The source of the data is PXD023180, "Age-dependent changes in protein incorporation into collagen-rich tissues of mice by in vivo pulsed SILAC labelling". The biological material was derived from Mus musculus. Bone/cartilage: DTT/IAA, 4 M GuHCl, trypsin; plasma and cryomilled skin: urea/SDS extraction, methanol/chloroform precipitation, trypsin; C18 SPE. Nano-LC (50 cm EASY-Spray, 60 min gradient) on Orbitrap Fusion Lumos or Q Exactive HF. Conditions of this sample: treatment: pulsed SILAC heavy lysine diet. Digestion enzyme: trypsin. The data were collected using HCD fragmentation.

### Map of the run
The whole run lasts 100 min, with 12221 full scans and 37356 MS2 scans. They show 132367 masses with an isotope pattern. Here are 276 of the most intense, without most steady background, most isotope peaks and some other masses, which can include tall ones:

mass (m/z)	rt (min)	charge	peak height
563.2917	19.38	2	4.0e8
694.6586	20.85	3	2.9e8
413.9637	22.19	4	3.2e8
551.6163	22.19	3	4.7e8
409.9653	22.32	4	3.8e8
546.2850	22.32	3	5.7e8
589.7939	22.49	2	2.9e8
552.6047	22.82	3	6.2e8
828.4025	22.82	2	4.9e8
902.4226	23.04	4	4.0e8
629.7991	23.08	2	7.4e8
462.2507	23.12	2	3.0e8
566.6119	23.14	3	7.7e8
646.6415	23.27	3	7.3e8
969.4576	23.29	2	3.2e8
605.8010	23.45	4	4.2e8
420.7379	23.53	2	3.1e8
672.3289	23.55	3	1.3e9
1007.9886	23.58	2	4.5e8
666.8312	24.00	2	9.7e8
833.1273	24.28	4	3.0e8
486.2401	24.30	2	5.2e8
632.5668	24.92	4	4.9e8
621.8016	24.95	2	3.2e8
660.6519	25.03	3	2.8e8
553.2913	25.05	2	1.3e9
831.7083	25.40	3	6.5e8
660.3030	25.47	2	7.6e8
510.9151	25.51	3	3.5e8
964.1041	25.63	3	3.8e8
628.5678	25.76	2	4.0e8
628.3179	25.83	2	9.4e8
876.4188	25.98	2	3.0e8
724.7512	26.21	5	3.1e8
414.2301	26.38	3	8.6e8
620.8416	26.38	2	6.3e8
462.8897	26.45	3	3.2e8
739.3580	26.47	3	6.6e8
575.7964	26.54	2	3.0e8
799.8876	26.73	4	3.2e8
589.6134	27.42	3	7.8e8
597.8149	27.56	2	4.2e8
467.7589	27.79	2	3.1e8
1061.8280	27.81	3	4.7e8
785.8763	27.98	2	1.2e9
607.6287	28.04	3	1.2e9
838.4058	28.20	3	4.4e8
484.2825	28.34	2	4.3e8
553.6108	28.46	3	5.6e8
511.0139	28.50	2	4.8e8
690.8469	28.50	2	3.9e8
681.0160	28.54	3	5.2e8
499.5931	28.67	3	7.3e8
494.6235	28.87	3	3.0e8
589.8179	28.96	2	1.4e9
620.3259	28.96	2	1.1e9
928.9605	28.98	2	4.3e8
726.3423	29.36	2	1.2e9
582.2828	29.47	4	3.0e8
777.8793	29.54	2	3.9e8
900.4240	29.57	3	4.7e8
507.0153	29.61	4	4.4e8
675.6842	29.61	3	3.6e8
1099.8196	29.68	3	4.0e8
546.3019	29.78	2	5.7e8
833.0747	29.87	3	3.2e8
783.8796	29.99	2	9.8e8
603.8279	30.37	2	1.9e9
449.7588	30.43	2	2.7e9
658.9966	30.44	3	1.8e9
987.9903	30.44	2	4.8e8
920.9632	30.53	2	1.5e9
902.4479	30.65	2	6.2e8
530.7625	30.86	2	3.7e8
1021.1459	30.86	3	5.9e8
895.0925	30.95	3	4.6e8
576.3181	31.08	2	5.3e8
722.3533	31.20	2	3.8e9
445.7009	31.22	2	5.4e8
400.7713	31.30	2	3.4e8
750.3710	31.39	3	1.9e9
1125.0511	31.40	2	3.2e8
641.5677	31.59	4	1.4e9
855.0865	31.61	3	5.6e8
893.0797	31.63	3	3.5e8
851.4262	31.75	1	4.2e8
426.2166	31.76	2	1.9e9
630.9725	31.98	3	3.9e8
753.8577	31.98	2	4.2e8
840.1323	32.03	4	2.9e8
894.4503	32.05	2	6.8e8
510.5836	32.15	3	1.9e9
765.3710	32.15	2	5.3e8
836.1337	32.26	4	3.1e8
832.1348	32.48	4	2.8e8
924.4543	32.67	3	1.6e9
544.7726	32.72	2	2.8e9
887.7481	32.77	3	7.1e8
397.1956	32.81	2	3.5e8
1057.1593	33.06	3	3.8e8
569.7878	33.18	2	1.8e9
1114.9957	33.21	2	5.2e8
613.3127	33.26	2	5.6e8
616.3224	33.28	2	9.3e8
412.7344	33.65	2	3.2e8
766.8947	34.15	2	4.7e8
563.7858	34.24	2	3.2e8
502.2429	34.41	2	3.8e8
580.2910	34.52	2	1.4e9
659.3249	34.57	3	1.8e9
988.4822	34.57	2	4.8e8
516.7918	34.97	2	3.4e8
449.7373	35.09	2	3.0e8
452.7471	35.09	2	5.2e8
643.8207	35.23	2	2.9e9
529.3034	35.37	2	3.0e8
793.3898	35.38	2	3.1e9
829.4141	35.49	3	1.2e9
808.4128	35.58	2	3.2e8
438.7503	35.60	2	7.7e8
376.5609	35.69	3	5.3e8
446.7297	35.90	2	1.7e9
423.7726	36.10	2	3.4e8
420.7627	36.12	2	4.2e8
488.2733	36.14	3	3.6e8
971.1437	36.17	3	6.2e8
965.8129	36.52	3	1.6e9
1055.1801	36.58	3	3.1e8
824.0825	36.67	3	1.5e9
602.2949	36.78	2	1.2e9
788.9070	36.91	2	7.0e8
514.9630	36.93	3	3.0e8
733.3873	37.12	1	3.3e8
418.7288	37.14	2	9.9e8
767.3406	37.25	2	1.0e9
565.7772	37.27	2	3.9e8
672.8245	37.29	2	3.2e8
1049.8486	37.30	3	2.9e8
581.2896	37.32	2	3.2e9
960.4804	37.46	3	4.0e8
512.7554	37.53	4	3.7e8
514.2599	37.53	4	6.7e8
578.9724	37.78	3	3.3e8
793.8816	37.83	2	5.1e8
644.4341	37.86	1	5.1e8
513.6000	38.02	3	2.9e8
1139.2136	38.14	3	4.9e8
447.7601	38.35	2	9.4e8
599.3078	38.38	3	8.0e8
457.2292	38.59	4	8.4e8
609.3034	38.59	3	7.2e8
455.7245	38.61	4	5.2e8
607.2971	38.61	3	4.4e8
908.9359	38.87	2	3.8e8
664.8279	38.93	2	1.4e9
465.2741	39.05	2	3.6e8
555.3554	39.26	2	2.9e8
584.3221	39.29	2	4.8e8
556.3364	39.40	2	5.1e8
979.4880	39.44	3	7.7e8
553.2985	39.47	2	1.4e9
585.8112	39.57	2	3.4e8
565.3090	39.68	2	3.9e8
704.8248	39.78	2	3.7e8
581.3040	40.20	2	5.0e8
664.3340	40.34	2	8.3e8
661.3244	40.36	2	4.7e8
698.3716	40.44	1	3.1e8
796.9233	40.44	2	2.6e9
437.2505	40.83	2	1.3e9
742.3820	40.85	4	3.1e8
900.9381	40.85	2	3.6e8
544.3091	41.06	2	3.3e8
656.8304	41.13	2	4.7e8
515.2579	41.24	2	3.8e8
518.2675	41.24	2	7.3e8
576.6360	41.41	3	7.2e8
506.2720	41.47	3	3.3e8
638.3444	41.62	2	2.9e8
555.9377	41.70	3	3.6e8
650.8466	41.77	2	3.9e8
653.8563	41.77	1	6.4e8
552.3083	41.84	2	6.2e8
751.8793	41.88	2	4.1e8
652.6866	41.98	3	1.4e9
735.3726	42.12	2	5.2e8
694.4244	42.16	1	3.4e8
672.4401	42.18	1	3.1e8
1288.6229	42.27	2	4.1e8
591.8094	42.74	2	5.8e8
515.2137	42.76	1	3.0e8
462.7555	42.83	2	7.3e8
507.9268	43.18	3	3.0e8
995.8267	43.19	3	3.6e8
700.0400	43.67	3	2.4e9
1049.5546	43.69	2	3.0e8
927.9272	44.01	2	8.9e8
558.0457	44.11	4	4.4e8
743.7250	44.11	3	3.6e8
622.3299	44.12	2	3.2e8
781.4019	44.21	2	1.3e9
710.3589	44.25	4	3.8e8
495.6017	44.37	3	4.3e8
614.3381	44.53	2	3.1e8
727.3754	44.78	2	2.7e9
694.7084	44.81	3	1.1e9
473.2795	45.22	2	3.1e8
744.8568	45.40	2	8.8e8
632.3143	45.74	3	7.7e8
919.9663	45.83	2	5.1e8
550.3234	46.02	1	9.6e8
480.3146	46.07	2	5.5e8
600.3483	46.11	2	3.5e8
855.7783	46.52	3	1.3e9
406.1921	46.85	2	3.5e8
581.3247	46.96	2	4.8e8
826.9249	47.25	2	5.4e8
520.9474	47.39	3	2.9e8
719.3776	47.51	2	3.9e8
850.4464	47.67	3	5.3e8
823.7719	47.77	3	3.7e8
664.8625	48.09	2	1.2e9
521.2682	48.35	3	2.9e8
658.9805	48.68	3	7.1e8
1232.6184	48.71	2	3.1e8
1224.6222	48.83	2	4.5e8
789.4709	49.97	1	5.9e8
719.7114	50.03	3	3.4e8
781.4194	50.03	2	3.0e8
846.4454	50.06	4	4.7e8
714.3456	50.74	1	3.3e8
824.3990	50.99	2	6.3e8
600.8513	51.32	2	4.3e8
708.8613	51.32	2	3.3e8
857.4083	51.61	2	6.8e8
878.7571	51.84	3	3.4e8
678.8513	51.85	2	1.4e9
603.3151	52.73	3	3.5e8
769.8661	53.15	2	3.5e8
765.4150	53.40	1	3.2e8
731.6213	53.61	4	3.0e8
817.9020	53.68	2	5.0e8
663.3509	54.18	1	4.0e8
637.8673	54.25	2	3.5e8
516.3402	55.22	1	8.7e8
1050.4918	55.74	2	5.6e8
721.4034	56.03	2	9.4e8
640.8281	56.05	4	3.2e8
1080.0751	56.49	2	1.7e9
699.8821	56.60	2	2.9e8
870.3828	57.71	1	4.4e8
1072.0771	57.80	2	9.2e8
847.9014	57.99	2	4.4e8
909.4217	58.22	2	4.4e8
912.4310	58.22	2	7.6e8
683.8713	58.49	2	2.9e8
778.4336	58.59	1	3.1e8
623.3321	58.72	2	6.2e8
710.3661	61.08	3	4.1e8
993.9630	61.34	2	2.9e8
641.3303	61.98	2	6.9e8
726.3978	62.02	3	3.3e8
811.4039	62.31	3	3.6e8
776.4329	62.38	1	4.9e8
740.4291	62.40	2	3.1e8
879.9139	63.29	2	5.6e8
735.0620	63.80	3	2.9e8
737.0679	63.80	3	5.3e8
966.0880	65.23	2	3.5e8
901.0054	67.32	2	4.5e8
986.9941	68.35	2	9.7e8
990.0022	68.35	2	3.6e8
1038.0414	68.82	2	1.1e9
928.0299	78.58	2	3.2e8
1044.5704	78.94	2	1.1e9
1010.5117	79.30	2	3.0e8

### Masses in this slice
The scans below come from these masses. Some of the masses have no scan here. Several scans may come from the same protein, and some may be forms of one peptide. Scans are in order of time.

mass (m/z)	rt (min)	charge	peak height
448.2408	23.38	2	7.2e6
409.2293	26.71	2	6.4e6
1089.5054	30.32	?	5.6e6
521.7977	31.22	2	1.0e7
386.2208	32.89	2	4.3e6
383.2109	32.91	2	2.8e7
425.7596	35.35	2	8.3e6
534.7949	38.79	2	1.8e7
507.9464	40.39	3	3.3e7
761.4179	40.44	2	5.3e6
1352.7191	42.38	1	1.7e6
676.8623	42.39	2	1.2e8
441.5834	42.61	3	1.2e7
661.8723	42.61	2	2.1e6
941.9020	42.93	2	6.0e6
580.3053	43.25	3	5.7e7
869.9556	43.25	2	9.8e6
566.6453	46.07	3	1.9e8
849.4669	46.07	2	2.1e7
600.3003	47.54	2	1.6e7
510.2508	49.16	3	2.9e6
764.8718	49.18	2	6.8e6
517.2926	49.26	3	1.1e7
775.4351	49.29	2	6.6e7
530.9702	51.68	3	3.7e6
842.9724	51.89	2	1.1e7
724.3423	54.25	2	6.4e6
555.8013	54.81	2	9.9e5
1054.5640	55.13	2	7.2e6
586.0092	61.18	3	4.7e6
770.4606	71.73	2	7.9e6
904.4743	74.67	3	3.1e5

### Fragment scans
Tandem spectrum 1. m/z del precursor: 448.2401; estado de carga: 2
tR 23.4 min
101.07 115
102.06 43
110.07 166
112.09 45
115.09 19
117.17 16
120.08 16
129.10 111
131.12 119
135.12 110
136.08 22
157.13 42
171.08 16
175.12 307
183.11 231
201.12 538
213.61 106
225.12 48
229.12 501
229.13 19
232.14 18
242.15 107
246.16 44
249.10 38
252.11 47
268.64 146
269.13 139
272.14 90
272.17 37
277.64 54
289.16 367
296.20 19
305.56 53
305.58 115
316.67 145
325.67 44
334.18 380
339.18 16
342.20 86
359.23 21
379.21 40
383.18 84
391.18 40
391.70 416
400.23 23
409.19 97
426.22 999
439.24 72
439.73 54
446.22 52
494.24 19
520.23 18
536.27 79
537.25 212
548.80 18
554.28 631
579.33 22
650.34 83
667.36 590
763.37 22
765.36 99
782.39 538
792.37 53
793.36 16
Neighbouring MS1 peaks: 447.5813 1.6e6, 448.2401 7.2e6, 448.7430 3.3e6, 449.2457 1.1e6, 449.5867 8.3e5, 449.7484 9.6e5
Putative peptide: LDLQHNR
Certainty: very strong, 99%
Identified fragments:
175.12  y1
289.16  y2
426.22  y3
554.28  y4
277.64  y4^2
667.36  y5
334.18  y5^2
782.39  y6
391.70  y6^2
229.12  b2
342.20  b3
272.14  y2-17
409.19  y3-17
536.27  y4-18
537.25  y4-17
269.13  y4-17^2
650.34  y5-17
325.67  y5-17^2
765.36  y6-17
383.18  y6-17^2
201.12  a2
439.24  prec-18^2
439.73  prec-17^2
242.15  LQ internal
252.11  HN internal
379.21  LQH internal
101.07  imm Q
110.07  imm H
112.09  imm R-17

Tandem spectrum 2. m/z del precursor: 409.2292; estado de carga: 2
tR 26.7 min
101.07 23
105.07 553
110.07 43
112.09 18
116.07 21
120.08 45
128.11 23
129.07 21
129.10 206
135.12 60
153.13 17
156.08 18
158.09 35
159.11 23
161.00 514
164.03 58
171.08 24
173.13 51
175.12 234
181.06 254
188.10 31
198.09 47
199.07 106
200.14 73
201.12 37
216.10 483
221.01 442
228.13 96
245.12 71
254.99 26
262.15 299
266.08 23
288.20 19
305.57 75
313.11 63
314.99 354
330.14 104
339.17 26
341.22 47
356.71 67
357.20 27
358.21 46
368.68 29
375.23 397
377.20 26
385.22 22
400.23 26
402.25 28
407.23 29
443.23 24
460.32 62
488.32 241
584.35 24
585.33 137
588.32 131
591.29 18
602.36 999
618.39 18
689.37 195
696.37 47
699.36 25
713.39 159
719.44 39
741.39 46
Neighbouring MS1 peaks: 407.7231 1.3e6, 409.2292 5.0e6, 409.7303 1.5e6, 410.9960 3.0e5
Putative peptide: SQNLISR
Certainty: very strong, 99%
Identified fragments:
175.12  y1
262.15  y2
375.23  y3
488.32  y4
602.36  y5
216.10  b2
330.14  b3
443.23  b4
158.09  y1-17
245.12  y2-17
358.21  y3-17
584.35  y5-18
585.33  y5-17
713.39  y6-17
356.71  y6-18^2
357.20  y6-17^2
198.09  b2-18
199.07  b2-17
313.11  b3-17
188.10  a2
173.13  IS-28 internal
200.14  NL-28 internal
201.12  IS internal
228.13  NL internal
341.22  NLI internal
101.07  imm Q
112.09  imm R-17

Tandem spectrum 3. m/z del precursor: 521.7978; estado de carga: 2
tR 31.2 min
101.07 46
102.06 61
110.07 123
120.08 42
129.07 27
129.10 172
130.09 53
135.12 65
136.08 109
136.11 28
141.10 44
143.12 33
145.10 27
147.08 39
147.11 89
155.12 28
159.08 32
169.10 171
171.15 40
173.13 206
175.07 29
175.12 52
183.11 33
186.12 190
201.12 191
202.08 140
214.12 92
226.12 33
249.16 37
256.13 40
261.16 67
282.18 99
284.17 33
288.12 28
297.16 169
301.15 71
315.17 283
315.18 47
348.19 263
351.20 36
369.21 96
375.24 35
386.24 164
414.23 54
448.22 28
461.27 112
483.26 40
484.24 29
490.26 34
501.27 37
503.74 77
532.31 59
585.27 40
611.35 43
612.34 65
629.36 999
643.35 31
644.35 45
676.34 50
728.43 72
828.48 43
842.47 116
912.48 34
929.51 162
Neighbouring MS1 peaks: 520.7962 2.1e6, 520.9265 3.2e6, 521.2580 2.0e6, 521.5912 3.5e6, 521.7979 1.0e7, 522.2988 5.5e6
Putative peptide: ISNVPAISNK
Certainty: very strong, 99%
Identified fragments:
147.11  y1
261.16  y2
348.19  y3
461.27  y4
532.31  y5
629.36  y6
315.18  y6^2
728.43  y7
842.47  y8
929.51  y9
201.12  b2
315.17  b3
414.23  b4
129.10  y1-18
130.09  y1-17
611.35  y6-18
612.34  y6-17
912.48  y9-17
183.11  b2-18
297.16  b3-18
173.13  a2
386.24  a4
141.10  PA-28 internal
169.10  PA internal
186.12  NV-28 internal
202.08  SN internal
214.12  NV internal
282.18  PAI internal
301.15  SNV internal
369.21  PAIS internal
483.26  PAISN internal

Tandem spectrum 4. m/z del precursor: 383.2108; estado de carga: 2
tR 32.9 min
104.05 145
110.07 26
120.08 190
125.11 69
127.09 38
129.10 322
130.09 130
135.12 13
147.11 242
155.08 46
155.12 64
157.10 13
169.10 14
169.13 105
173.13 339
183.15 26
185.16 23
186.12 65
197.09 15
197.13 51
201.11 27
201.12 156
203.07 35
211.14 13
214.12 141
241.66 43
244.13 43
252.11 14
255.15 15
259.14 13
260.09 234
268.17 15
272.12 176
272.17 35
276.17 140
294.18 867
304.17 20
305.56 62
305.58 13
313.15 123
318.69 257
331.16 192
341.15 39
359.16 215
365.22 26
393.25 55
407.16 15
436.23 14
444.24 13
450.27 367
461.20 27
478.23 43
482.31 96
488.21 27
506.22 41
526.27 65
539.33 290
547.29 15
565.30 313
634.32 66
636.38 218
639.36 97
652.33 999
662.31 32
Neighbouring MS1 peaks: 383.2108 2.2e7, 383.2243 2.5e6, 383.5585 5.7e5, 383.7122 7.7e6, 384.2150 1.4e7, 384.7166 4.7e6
Putative peptide: LSDGVFK
Certainty: very strong, 99%
Identified fragments:
147.11  y1
294.18  y2
393.25  y3
450.27  y4
565.30  y5
652.33  y6
201.12  b2
129.10  y1-18
130.09  y1-17
276.17  y2-18
547.29  y5-18
634.32  y6-18
173.13  a2
157.10  GV internal
203.07  SD internal
260.09  SDG internal
272.12  DGV internal
304.17  GVF internal
359.16  SDGV internal
120.08  imm F

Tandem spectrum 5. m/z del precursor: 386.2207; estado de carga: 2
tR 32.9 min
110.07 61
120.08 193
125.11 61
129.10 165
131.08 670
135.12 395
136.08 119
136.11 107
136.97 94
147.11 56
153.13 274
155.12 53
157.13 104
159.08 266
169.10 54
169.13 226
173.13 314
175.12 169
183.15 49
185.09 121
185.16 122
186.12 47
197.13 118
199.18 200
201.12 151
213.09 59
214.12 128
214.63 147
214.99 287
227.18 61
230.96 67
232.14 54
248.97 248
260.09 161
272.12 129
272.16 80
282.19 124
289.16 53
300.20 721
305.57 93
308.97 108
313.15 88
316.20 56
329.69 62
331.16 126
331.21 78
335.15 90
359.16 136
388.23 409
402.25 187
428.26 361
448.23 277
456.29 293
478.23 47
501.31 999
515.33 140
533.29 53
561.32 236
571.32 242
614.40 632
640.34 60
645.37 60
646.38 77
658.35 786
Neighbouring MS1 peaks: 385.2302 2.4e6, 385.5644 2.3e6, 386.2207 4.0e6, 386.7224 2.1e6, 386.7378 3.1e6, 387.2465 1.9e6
Against scan 4, this peptide measures about 6.02 Da heavier. Shared peaks include that scan's b2. Moved by the same mass: that scan's y1 to 153.13, y2 to 300.20, y4 to 456.29, y5 to 571.32, y6 to 658.35.
Putative peptide: LSDGVFK(+6)
Certainty: very strong, 99%
Identified fragments:
153.13  y1
300.20  y2
456.29  y4
571.32  y5
658.35  y6
201.12  b2
135.12  y1-18
136.11  y1-17
282.19  y2-18
640.34  y6-18
173.13  a2
260.09  SDG internal
272.12  DGV internal
359.16  SDGV internal
120.08  imm F

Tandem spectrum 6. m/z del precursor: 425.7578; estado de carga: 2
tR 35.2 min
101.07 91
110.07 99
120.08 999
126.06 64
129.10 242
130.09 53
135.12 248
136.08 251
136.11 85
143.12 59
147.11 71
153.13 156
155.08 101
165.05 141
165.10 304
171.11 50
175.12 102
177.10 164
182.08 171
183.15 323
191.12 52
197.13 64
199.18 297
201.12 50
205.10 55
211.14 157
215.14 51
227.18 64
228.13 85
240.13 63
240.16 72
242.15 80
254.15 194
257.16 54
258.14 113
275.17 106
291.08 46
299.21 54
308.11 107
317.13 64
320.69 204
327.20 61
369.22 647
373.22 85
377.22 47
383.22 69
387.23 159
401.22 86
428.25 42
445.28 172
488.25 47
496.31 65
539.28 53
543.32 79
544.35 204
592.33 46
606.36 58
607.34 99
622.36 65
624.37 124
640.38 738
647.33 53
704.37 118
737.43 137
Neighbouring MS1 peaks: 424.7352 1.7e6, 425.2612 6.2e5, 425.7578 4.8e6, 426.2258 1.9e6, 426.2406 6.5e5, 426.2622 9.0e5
Putative peptide: IPPGVFSK(+6)
Certainty: very strong, 99%
Identified fragments:
153.13  y1
240.16  y2
387.23  y3
543.32  y5
640.38  y6
320.69  y6^2
737.43  y7
369.22  y7^2
211.14  b2
135.12  y1-18
136.11  y1-17
622.36  y6-18
183.15  a2
155.08  PG internal
254.15  PGV internal
401.22  PGVF internal
488.25  PGVFS internal
120.08  imm F

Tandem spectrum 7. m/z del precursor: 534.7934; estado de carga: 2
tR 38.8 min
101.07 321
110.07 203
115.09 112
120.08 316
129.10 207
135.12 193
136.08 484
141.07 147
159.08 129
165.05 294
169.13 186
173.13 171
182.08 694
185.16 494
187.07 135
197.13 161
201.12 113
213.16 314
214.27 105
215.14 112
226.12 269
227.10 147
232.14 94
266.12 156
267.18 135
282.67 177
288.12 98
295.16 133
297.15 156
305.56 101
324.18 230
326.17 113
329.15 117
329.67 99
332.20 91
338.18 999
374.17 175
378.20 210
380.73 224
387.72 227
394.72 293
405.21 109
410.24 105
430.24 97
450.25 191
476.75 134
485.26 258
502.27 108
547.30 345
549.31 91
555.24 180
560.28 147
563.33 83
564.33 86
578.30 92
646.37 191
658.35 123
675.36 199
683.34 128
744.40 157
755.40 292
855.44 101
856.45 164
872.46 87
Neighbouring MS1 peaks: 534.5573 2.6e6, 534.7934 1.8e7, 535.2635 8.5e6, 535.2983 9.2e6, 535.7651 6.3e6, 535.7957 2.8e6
Putative peptide: VPQAIHQLY
Certainty: very strong, 99%
Identified fragments:
182.08  y1
295.16  y2
560.28  y4
744.40  y6
872.46  y7
485.26  y8^2
197.13  b2
646.37  b6
387.72  b7^2
405.21  y3-18
855.44  y7-17
476.75  y8-17^2
169.13  a2
297.15  PQA internal
410.24  PQAI internal
450.25  QAIH internal
547.30  PQAIH internal
675.36  PQAIHQ internal
101.07  imm Q
110.07  imm H
136.08  imm Y

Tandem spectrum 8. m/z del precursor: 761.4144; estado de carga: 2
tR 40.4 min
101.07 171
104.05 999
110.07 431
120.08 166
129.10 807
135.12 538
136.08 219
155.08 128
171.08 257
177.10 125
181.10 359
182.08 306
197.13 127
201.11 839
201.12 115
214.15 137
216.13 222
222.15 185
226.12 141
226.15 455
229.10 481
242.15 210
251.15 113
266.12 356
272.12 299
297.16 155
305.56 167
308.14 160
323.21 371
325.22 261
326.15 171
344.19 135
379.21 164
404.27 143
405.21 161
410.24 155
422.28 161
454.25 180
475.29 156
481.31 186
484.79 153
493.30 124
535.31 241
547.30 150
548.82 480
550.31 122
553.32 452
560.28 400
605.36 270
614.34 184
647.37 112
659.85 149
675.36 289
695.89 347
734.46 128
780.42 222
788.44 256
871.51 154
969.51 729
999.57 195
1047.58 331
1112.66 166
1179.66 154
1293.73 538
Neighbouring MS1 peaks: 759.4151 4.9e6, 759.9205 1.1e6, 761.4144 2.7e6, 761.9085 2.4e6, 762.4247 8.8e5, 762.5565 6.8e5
Against scan 7, this peptide measures about 453.24 Da heavier. Shared peaks include that scan's y1 and y4. Moved by the same mass, divided by the ion's charge: that scan's b7^2 to 614.34 (b11^2 here).
Putative peptide: MPPKVPQAIHQLY
Certainty: very strong, 99%
Identified fragments:
182.08  y1
560.28  y4
969.51  y8
1293.73  y11
647.37  y11^2
695.89  y12^2
229.10  b2
326.15  b3
454.25  b4
553.32  b5
550.31  b10^2
614.34  b11^2
405.21  y3-18
1179.66  y10-17
308.14  b3-18
535.31  b5-18
201.11  a2
197.13  VP internal
214.15  QL-28 internal
226.12  PQ internal
226.15  PK internal
242.15  QL internal
251.15  IH internal
266.12  HQ internal
297.16  PQA internal
323.21  PPK internal
325.22  PKV internal
379.21  IHQ internal
410.24  PQAI internal
422.28  PPKV internal
547.30  PQAIH internal
675.36  PQAIHQ internal
101.07  imm Q
104.05  imm M
110.07  imm H
136.08  imm Y

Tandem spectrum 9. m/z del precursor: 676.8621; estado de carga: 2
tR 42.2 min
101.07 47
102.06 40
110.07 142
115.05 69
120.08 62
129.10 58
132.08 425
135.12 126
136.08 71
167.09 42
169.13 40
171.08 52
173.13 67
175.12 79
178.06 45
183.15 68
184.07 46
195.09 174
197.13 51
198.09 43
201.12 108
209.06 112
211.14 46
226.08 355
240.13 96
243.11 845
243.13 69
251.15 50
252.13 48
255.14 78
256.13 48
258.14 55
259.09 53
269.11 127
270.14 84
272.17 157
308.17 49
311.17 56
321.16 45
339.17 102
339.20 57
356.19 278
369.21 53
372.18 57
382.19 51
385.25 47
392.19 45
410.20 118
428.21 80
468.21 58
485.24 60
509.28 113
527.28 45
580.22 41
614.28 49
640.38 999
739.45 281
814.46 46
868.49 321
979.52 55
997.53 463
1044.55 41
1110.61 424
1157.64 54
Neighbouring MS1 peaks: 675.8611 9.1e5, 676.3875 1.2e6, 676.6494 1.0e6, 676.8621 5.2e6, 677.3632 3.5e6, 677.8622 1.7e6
Putative peptide: NQLEEVPSALPR
Certainty: very strong, 99%
Identified fragments:
175.12  y1
272.17  y2
385.25  y3
640.38  y6
739.45  y7
868.49  y8
997.53  y9
1110.61  y10
243.11  b2
356.19  b3
485.24  b4
614.28  b5
255.14  y2-17
979.52  y9-18
226.08  b2-17
339.17  b3-17
468.21  b4-17
169.13  VP-28 internal
183.15  LP-28 internal
197.13  VP internal
211.14  LP internal
243.13  LE internal
256.13  PSA internal
259.09  EE internal
369.21  PSAL internal
372.18  LEE internal
101.07  imm Q
102.06  imm E

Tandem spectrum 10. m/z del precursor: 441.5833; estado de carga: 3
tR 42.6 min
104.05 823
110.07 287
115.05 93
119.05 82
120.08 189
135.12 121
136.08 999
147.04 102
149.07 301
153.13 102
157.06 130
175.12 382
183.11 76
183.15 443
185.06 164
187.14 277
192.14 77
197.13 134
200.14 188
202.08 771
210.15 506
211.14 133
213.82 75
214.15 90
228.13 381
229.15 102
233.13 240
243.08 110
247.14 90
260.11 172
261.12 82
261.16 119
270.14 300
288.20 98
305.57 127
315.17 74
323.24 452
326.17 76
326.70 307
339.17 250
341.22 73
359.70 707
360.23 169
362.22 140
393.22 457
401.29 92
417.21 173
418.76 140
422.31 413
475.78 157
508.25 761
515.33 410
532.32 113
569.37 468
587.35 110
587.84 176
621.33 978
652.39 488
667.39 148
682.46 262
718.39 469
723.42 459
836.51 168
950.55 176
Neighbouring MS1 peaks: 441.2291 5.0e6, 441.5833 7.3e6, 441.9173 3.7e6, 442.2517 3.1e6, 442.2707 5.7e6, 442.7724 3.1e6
Putative peptide: MQLNLAHNILR
Certainty: very strong, 99%
Identified fragments:
175.12  y1
288.20  y2
401.29  y3
515.33  y4
652.39  y5
326.70  y5^2
723.42  y6
362.22  y6^2
836.51  y7
418.76  y7^2
950.55  y8
475.78  y8^2
532.32  y9^2
260.11  b2
587.84  y10-17^2
243.08  b2-17
341.22  LNL internal
104.05  imm M
110.07  imm H

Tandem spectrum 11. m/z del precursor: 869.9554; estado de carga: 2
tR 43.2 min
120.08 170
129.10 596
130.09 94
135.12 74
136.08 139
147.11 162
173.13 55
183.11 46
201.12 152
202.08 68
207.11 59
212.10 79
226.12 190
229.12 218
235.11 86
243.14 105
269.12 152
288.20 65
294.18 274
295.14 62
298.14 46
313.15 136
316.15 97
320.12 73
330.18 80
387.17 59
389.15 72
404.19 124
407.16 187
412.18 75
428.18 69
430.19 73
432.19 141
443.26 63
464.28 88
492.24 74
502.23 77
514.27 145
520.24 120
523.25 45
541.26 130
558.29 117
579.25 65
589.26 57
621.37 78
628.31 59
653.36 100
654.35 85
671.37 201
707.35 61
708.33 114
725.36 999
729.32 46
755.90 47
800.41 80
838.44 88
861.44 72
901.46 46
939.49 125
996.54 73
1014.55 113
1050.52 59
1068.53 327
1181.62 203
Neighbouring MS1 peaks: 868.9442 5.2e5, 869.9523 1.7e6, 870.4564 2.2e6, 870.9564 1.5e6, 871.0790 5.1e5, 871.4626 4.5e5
Putative peptide: LDSNKIETIPNGYFK
Certainty: very strong, 99%
Identified fragments:
147.11  y1
294.18  y2
514.27  y4
628.31  y5
725.36  y6
838.44  y7
939.49  y8
1068.53  y9
1181.62  y10
755.90  y13^2
229.12  b2
316.15  b3
430.19  b4
558.29  b5
671.37  b6
800.41  b7
901.46  b8
1014.55  b9
129.10  y1-18
130.09  y1-17
708.33  y6-17
1050.52  y9-18
298.14  b3-18
412.18  b4-18
541.26  b5-17
653.36  b6-18
654.35  b6-17
996.54  b9-18
201.12  a2
861.44  prec-17^2
202.08  SN internal
212.10  PN internal
243.14  NK internal
269.12  PNG internal
330.18  SNK internal
432.19  PNGY internal
443.26  SNKI internal
579.25  PNGYF internal
120.08  imm F
136.08  imm Y

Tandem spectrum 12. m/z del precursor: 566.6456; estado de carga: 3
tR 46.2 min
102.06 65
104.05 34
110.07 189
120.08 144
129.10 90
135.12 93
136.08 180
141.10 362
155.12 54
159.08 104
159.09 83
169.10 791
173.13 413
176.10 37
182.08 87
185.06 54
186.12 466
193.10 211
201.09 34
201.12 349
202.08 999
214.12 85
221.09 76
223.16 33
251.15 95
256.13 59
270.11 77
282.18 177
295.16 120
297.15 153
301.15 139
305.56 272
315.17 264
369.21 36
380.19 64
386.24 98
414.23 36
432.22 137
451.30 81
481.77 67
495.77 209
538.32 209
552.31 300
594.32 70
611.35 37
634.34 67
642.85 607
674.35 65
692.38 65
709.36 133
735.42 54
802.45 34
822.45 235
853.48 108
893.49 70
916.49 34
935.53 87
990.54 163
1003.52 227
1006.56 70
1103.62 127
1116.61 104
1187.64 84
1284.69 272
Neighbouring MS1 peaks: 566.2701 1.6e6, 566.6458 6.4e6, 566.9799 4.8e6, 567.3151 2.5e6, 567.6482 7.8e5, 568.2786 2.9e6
Compared with scan 3, this peptide measures about 655.33 Da heavier. Recurring here: that scan's b2, b3 and b4. Moved by the same mass: that scan's y1 to 802.45 (y6 here), y2 to 916.49 (y7 here), y3 to 1003.52 (y8 here), y4 to 1116.61 (y9 here), y5 to 1187.64 (y10 here).
Putative peptide: ISNVPAISNKLEHLY
Certainty: very strong, 99%
Identified fragments:
182.08  y1
295.16  y2
432.22  y3
674.35  y5
802.45  y6
916.49  y7
1003.52  y8
1116.61  y9
1187.64  y10
594.32  y10^2
1284.69  y11
642.85  y11^2
692.38  y12^2
201.12  b2
315.17  b3
414.23  b4
634.34  y11-17^2
297.15  b3-18
1006.56  b10-18
173.13  a2
386.24  a4
282.18  PAI internal
301.15  SNV internal
369.21  PAIS internal
380.19  LEH internal
611.35  PAISNK internal
102.06  imm E
110.07  imm H
136.08  imm Y

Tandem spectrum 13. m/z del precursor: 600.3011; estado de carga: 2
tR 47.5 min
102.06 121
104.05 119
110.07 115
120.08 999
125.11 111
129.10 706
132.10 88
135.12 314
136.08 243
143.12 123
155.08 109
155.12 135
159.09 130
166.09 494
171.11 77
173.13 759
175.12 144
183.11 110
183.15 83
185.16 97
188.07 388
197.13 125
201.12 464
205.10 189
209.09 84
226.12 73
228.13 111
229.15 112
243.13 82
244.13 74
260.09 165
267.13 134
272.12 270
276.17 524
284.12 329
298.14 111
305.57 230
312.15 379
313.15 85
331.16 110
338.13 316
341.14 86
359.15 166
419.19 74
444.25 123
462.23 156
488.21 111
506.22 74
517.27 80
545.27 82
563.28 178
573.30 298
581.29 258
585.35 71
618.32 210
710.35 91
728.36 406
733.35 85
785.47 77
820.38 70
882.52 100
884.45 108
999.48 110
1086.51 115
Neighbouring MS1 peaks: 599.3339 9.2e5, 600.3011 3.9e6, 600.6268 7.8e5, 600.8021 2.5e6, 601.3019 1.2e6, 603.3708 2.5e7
Compared with scan 4, this peptide measures about 434.18 Da heavier. Recurring here: scan 4's b2. Shifted by that mass: that scan's y1 to 581.29 (y5 here), y2 to 728.36 (y6 here), y4 to 884.45 (y8 here), y5 to 999.48 (y9 here), y6 to 1086.51 (y10 here).
Putative peptide: LSDGVFKADTF
Certainty: very strong, 99%
Identified fragments:
166.09  y1
267.13  y2
581.29  y5
728.36  y6
884.45  y8
999.48  y9
1086.51  y10
201.12  b2
563.28  y5-18
710.35  y6-18
183.11  b2-18
298.14  b3-18
173.13  a2
260.09  SDG internal
272.12  DGV internal
359.15  SDGV internal
419.19  DGVF internal
462.23  FKAD internal
120.08  imm F

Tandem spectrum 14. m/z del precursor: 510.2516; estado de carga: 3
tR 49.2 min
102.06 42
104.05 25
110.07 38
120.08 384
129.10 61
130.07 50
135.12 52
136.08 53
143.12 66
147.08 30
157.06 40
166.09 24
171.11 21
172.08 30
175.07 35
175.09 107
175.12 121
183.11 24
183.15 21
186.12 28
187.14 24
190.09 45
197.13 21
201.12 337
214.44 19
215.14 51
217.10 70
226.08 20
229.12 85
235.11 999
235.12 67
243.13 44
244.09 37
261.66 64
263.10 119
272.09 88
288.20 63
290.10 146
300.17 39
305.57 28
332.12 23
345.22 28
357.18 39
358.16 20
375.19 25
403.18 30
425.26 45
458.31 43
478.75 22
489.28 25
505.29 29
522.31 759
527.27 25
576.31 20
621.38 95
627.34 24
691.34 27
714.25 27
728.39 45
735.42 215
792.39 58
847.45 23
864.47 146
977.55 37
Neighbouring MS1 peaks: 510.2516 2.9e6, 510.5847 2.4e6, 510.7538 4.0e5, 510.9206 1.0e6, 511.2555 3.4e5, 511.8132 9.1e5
Putative peptide: DFSSDLENVPHLR
Certainty: very strong, 99%
Identified fragments:
175.12  y1
288.20  y2
425.26  y3
522.31  y4
261.66  y4^2
621.38  y5
735.42  y6
864.47  y7
977.55  y8
489.28  y8^2
263.10  b2
505.29  y4-17
332.12  b3-18
235.11  a2
147.08  SS-28 internal
157.06  SS-18 internal
175.07  SS internal
197.13  VP internal
201.12  DL-28 internal
215.14  LE-28 internal
226.08  EN-18 internal
229.12  DL internal
235.12  PH internal
243.13  LE internal
244.09  EN internal
272.09  SSD-18 internal
290.10  SSD internal
357.18  LEN internal
358.16  DLE internal
403.18  SSDL internal
102.06  imm E
110.07  imm H
120.08  imm F

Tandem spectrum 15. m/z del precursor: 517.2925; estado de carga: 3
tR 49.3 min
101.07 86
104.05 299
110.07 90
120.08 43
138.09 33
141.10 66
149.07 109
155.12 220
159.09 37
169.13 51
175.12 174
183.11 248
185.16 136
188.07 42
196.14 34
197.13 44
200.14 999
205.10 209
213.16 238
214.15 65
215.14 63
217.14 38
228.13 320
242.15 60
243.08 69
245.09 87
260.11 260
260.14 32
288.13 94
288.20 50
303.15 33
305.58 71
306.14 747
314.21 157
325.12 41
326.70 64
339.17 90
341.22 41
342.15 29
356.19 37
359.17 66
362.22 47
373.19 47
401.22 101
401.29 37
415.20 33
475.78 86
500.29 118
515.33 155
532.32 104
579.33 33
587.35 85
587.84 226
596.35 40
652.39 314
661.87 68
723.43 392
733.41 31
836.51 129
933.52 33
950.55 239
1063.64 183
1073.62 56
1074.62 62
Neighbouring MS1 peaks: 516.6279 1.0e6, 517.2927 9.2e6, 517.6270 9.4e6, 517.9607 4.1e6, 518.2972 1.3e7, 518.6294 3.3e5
Compared with scan 10, the neutral mass is about 227.13 Da heavier. The peaks in common include that scan's y5, y5^2, y6, y6^2, y7, y8, y8^2 and y9^2.
Putative peptide: NLMQLNLAHNILR
Certainty: very strong, 99%
Identified fragments:
175.12  y1
288.20  y2
401.29  y3
515.33  y4
652.39  y5
326.70  y5^2
723.43  y6
362.22  y6^2
836.51  y7
950.55  y8
475.78  y8^2
1063.64  y9
532.32  y9^2
596.35  y10^2
661.87  y11^2
228.13  b2
359.17  b3
933.52  y8-17
587.84  y10-17^2
342.15  b3-17
200.14  a2
214.15  QL-28 internal
242.15  QL internal
260.11  MQ internal
341.22  LNL internal
356.19  QLN internal
373.19  LMQ internal
101.07  imm Q
104.05  imm M
110.07  imm H

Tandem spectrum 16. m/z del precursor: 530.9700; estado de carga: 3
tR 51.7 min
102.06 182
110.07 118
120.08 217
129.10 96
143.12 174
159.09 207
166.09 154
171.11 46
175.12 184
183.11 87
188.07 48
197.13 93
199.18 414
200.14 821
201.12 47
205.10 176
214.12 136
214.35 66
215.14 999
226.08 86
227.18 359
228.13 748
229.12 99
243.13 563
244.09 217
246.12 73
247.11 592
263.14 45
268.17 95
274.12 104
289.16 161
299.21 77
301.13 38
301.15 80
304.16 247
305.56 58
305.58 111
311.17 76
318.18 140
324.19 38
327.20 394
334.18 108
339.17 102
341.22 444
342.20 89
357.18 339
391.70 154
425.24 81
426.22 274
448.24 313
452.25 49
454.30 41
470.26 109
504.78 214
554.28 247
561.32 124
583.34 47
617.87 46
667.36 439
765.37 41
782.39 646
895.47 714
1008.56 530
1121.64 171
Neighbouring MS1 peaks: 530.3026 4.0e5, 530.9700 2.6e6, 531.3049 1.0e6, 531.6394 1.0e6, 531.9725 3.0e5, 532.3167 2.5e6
Against scan 1, the neutral mass is about 695.42 Da heavier. Shared peaks include that scan's y1, y2, y3, y4, y5, y5^2, y6 and y6^2.
Putative peptide: LENLLLLDLQHNR
Certainty: very strong, 99%
Identified fragments:
175.12  y1
289.16  y2
426.22  y3
554.28  y4
667.36  y5
334.18  y5^2
782.39  y6
391.70  y6^2
895.47  y7
448.24  y7^2
1008.56  y8
504.78  y8^2
1121.64  y9
561.32  y9^2
617.87  y10^2
243.13  b2
357.18  b3
470.26  b4
583.34  b5
765.37  y6-17
339.17  b3-18
452.25  b4-18
215.14  a2
199.18  LL-28 internal
200.14  NL-28 internal
201.12  LD-28 internal
226.08  EN-18 internal
227.18  LL internal
228.13  NL internal
229.12  LD internal
244.09  EN internal
341.22  NLL internal
342.20  LLD internal
454.30  NLLL internal
102.06  imm E
110.07  imm H

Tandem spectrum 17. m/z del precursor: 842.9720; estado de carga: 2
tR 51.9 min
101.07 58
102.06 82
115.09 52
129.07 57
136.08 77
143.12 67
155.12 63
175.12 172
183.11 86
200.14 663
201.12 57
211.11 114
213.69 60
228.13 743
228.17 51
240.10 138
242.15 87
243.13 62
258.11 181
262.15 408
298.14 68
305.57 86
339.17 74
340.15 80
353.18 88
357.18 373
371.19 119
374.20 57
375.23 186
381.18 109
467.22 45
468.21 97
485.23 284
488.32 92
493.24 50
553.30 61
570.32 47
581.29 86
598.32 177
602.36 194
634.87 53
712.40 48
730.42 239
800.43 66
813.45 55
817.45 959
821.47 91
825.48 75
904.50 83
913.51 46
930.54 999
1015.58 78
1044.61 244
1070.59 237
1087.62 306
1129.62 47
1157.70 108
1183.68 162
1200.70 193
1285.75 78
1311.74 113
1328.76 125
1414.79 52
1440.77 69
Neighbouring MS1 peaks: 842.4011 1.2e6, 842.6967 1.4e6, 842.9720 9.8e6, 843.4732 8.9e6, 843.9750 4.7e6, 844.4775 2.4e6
Against scan 2, the neutral mass is about 867.49 Da heavier. Recurring here: scan 2's y1, y2, y3, y4 and y5.
Putative peptide: NLEQLR(cit)LSQNLISR
Certainty: strong, 90%
Identified fragments:
175.12  y1
262.15  y2
375.23  y3
488.32  y4
602.36  y5
730.42  y6
817.45  y7
930.54  y8
1087.62  y9
1200.70  y10
1328.76  y11
228.13  b2
357.18  b3
485.23  b4
598.32  b5
712.40  b12^2
800.43  y7-17
913.51  y8-17
1070.59  y9-17
1183.68  y10-17
1311.74  y11-17
1440.77  y12-17
211.11  b2-17
339.17  b3-18
340.15  b3-17
467.22  b4-18
468.21  b4-17
581.29  b5-17
200.14  a2
570.32  a5
183.11  LS-18 internal
201.12  LS internal
240.10  EQ-18 internal
242.15  QL internal
243.13  LE internal
258.11  EQ internal
353.18  LEQ-18 internal
371.19  LEQ internal
101.07  imm Q
102.06  imm E

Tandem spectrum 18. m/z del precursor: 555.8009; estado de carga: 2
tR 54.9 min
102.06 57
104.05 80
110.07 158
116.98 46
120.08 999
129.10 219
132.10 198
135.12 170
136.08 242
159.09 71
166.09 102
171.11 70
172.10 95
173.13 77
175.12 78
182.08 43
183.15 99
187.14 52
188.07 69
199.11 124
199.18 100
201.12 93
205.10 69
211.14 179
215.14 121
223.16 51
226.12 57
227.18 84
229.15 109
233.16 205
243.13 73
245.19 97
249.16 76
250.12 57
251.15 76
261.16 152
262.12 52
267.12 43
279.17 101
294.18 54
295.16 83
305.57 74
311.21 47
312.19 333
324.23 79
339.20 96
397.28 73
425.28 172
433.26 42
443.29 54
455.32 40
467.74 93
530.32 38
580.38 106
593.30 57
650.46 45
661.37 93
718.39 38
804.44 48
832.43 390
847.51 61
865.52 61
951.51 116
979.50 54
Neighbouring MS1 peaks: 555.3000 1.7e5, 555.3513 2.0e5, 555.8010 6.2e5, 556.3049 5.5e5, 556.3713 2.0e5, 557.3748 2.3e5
Putative peptide: YLRLDGNFL
Certainty: very strong, 98%
Identified fragments:
132.10  y1
279.17  y2
433.26  b3
661.37  b5
718.39  b6
832.43  b7
979.50  b8
261.16  y2-18
249.16  a2
804.44  a7
951.51  a8
120.08  imm F
136.08  imm Y

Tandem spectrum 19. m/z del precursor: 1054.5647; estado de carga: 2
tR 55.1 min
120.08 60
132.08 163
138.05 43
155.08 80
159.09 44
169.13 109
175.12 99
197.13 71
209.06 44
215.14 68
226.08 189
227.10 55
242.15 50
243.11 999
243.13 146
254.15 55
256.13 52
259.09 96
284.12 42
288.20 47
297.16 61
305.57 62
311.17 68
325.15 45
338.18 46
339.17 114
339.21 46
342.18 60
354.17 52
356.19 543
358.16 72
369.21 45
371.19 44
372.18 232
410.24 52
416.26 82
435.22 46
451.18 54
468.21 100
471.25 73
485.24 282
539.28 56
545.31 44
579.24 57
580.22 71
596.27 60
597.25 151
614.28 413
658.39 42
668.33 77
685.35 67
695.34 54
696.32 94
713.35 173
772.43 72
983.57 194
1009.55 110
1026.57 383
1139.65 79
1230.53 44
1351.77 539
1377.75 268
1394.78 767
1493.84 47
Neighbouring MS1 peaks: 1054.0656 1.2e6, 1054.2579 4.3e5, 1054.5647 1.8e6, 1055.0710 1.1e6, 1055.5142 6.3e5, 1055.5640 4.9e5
Putative peptide: NQLEEVPSALPRN(deam)LEQLR at M+1
Certainty: strong, 90%
Identified fragments:
175.12  y1
288.20  y2
416.26  y3
545.31  y4
658.39  y5
1026.57  y8
1139.65  y9
1394.78  y12
1493.84  y13
243.11  b2
356.19  b3
485.24  b4
614.28  b5
713.35  b6
1009.55  y8-17
1377.75  y12-17
226.08  b2-17
338.18  b3-18
339.17  b3-17
468.21  b4-17
596.27  b5-18
597.25  b5-17
695.34  b6-18
696.32  b6-17
685.35  a6
169.13  VP-28 internal
197.13  VP internal
215.14  LE-28 internal
242.15  QL internal
243.13  LE internal
256.13  PSA internal
259.09  EE internal
354.17  LEE-18 internal
358.16  EEV internal
369.21  PSAL internal
371.19  QLE internal
372.18  LEE internal
471.25  LEEV internal

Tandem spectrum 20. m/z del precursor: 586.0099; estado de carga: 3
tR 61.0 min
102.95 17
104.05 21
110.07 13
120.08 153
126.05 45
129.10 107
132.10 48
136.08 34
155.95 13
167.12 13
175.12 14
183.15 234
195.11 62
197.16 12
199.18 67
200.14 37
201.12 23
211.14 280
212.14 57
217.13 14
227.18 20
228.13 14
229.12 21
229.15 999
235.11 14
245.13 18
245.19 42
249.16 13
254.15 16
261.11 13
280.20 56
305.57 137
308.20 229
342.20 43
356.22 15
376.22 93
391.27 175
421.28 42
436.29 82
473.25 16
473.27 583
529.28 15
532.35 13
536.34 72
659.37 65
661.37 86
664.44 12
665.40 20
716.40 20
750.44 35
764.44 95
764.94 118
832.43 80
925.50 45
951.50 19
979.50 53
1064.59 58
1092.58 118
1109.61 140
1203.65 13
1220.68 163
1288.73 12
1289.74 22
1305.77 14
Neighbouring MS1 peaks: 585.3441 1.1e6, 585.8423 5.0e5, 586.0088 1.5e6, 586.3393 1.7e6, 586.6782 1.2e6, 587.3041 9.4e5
Relative to scan 18, this peptide measures about 645.42 Da heavier. Recurring here: scan 18's b5, b7, b8 and y1.
Putative peptide: YLRLDGNFLKPPIPL
Certainty: very strong, 99%
Identified fragments:
132.10  y1
229.15  y2
536.34  y5
664.44  y6
217.13  b3^2
661.37  b5
832.43  b7
979.50  b8
1092.58  b9
1220.68  b10
659.37  b11^2
764.44  b13^2
211.14  y2-18
421.28  y4-18
1305.77  y12-18
1203.65  b10-17
249.16  a2
951.50  a8
1064.59  a9
308.20  PPI internal
436.29  LKPP internal
120.08  imm F
136.08  imm Y
764.94  b13^2 M+1

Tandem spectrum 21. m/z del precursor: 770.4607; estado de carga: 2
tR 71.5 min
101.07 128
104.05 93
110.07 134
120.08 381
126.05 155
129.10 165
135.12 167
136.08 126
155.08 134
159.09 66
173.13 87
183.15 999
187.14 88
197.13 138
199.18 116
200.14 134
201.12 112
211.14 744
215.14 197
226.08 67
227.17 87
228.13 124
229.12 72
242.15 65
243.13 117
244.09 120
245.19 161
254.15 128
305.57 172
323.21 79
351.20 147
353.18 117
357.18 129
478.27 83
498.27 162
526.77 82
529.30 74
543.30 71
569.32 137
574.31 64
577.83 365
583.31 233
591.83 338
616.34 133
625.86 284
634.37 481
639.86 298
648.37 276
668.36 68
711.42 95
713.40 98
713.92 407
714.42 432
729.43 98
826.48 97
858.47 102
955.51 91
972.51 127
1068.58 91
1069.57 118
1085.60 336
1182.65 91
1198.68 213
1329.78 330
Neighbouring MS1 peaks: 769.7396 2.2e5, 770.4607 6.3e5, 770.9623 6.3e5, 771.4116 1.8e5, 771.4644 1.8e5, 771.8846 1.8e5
Compared with scan 6, the neutral mass is about 689.41 Da heavier. Recurring here: that scan's b2. Shifted by that mass, divided by the ion's charge: that scan's y6 to 1329.78 (y12 here), y7^2 to 713.92 (y13^2 here).
Putative peptide: IPPGVFSKLENLLL
Certainty: weak, 60%
Identified fragments:
245.19  y2
1329.78  y12
713.92  y13^2
211.14  b2
826.48  b8
1182.65  b11
591.83  b11^2
648.37  b12^2
227.17  y2-18
583.31  b11-17^2
639.86  b12-17^2
183.15  a2
254.15  PGV internal
351.20  PPGV internal
357.18  LEN internal
498.27  PPGVF internal
616.34  PGVFSK internal
120.08  imm F
714.42  y13^2 M+1

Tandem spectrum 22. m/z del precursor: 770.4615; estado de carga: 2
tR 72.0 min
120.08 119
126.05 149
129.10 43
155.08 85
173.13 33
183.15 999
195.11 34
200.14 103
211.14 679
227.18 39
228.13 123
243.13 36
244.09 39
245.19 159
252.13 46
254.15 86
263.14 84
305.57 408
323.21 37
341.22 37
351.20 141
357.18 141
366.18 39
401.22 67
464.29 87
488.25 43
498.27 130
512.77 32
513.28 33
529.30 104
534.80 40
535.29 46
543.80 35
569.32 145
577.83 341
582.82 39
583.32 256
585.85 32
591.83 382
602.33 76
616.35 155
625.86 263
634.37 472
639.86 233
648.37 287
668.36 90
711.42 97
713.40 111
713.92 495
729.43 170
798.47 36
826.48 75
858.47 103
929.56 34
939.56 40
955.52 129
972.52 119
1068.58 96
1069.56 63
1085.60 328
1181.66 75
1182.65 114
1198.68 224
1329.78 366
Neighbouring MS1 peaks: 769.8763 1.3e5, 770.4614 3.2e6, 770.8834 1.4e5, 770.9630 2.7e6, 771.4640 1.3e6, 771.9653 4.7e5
Against scan 6, this peptide measures about 689.41 Da heavier. Shared peaks include that scan's b2. Shifted by that mass, divided by the ion's charge: scan 6's y2 to 929.56 (y8 here), y6 to 1329.78 (y12 here), y7^2 to 713.92 (y13^2 here).
Putative peptide: IPPGVFSKLENLLL
Certainty: very strong, 99%
Identified fragments:
245.19  y2
929.56  y8
1329.78  y12
713.92  y13^2
211.14  b2
464.29  b5
826.48  b8
939.56  b9
1182.65  b11
591.83  b11^2
648.37  b12^2
227.18  y2-18
582.82  b11-18^2
583.32  b11-17^2
639.86  b12-17^2
183.15  a2
155.08  PG internal
195.11  PP internal
200.14  NL-28 internal
228.13  NL internal
243.13  LE internal
244.09  EN internal
252.13  PPG internal
254.15  PGV internal
341.22  NLL internal
351.20  PPGV internal
357.18  LEN internal
401.22  PGVF internal
488.25  PGVFS internal
498.27  PPGVF internal
616.35  PGVFSK internal
120.08  imm F

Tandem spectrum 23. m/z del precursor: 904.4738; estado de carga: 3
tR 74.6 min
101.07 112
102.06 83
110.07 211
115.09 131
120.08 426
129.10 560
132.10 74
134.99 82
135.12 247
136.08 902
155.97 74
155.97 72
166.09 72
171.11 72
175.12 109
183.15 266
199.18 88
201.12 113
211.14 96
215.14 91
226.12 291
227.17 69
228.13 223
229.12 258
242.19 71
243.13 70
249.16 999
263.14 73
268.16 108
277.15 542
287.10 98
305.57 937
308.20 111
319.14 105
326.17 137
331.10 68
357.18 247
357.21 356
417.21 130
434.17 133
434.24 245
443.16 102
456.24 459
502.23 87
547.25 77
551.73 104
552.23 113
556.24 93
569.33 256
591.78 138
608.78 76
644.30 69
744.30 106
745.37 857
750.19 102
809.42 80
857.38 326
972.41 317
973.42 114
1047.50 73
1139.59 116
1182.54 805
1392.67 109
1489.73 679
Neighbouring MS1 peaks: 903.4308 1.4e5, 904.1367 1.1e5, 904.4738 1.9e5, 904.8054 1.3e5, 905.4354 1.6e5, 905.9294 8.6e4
Putative peptide: YLRLDGNFLKPPIPLDLMMC(cam)FR at M+2
Certainty: moderate, 75%
Runners-up: YLRLDGN(deam)FLKPPIPLDLMMC(cam)FR at M+1, very weak, 15%
Deamidation and a 13C precursor both add about 1 Da.
Identified fragments (top candidate):
175.12  y1
744.30  y5
857.38  y6
972.41  y7
1182.54  y9
591.78  y9^2
1392.67  y11
1489.73  y12
745.37  y12^2
809.42  y13^2
277.15  b2
249.16  a2
183.15  PI-28 internal
201.12  LD-28 internal
211.14  PI internal
229.12  LD internal
242.19  LK internal
287.10  DGN internal
308.20  PPI internal
319.14  GNF internal
326.17  PLD internal
434.17  DGNF internal
120.08  imm F
136.08  imm Y

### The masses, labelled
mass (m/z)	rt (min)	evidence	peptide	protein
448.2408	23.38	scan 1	LDLQHNR	Prelp
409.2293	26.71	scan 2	SQNLISR	Prelp
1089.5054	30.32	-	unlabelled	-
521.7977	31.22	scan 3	ISNVPAISNK	Prelp
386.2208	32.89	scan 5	LSDGVFK(+6)	Prelp
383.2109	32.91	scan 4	LSDGVFK	Prelp
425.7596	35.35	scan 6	IPPGVFSK(+6)	Prelp
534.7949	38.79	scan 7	VPQAIHQLY	Prelp
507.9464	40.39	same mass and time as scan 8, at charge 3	MPPKVPQAIHQLY	Prelp
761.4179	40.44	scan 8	MPPKVPQAIHQLY	Prelp
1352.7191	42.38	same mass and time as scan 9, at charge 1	NQLEEVPSALPR	Prelp
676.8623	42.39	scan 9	NQLEEVPSALPR	Prelp
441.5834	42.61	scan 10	MQLNLAHNILR	Prelp
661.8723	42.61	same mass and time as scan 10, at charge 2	MQLNLAHNILR	Prelp
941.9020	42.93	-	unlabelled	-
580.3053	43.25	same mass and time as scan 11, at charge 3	LDSNKIETIPNGYFK	Prelp
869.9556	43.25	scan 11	LDSNKIETIPNGYFK	Prelp
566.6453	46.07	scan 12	ISNVPAISNKLEHLY	Prelp
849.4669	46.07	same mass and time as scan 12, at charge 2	ISNVPAISNKLEHLY	Prelp
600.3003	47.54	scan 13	LSDGVFKADTF	Prelp
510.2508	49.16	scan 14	DFSSDLENVPHLR	Prelp
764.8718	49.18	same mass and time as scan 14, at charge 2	DFSSDLENVPHLR	Prelp
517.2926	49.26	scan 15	NLMQLNLAHNILR	Prelp
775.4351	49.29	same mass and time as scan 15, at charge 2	NLMQLNLAHNILR	Prelp
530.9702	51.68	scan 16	LENLLLLDLQHNR	Prelp
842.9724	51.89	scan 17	NLEQLR(cit)LSQNLISR	Prelp
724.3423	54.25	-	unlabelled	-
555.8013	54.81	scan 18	YLRLDGNFL	Prelp
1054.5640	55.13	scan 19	NQLEEVPSALPRN(deam)LEQLR at M+1	Prelp
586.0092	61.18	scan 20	YLRLDGNFLKPPIPL	Prelp
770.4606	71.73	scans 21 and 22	IPPGVFSKLENLLL	Prelp
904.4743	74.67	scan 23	YLRLDGNFLKPPIPLDLMMC(cam)FR at M+2 (uncertain)	Prelp

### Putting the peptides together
- Scans 1, 2, 3, 4, 5, 6, 7, 8, 9, 10, 11, 12, 13, 14, 15, 16, 17, 18, 19, 20, 22 and 23: 21 peptides of Prolargin (Prelp, Q9JK53). These scans cover residues 156-213, 218-230, 232-259, 299-313 and 337-371 of its 378 residues. Scan 21 may belong here too.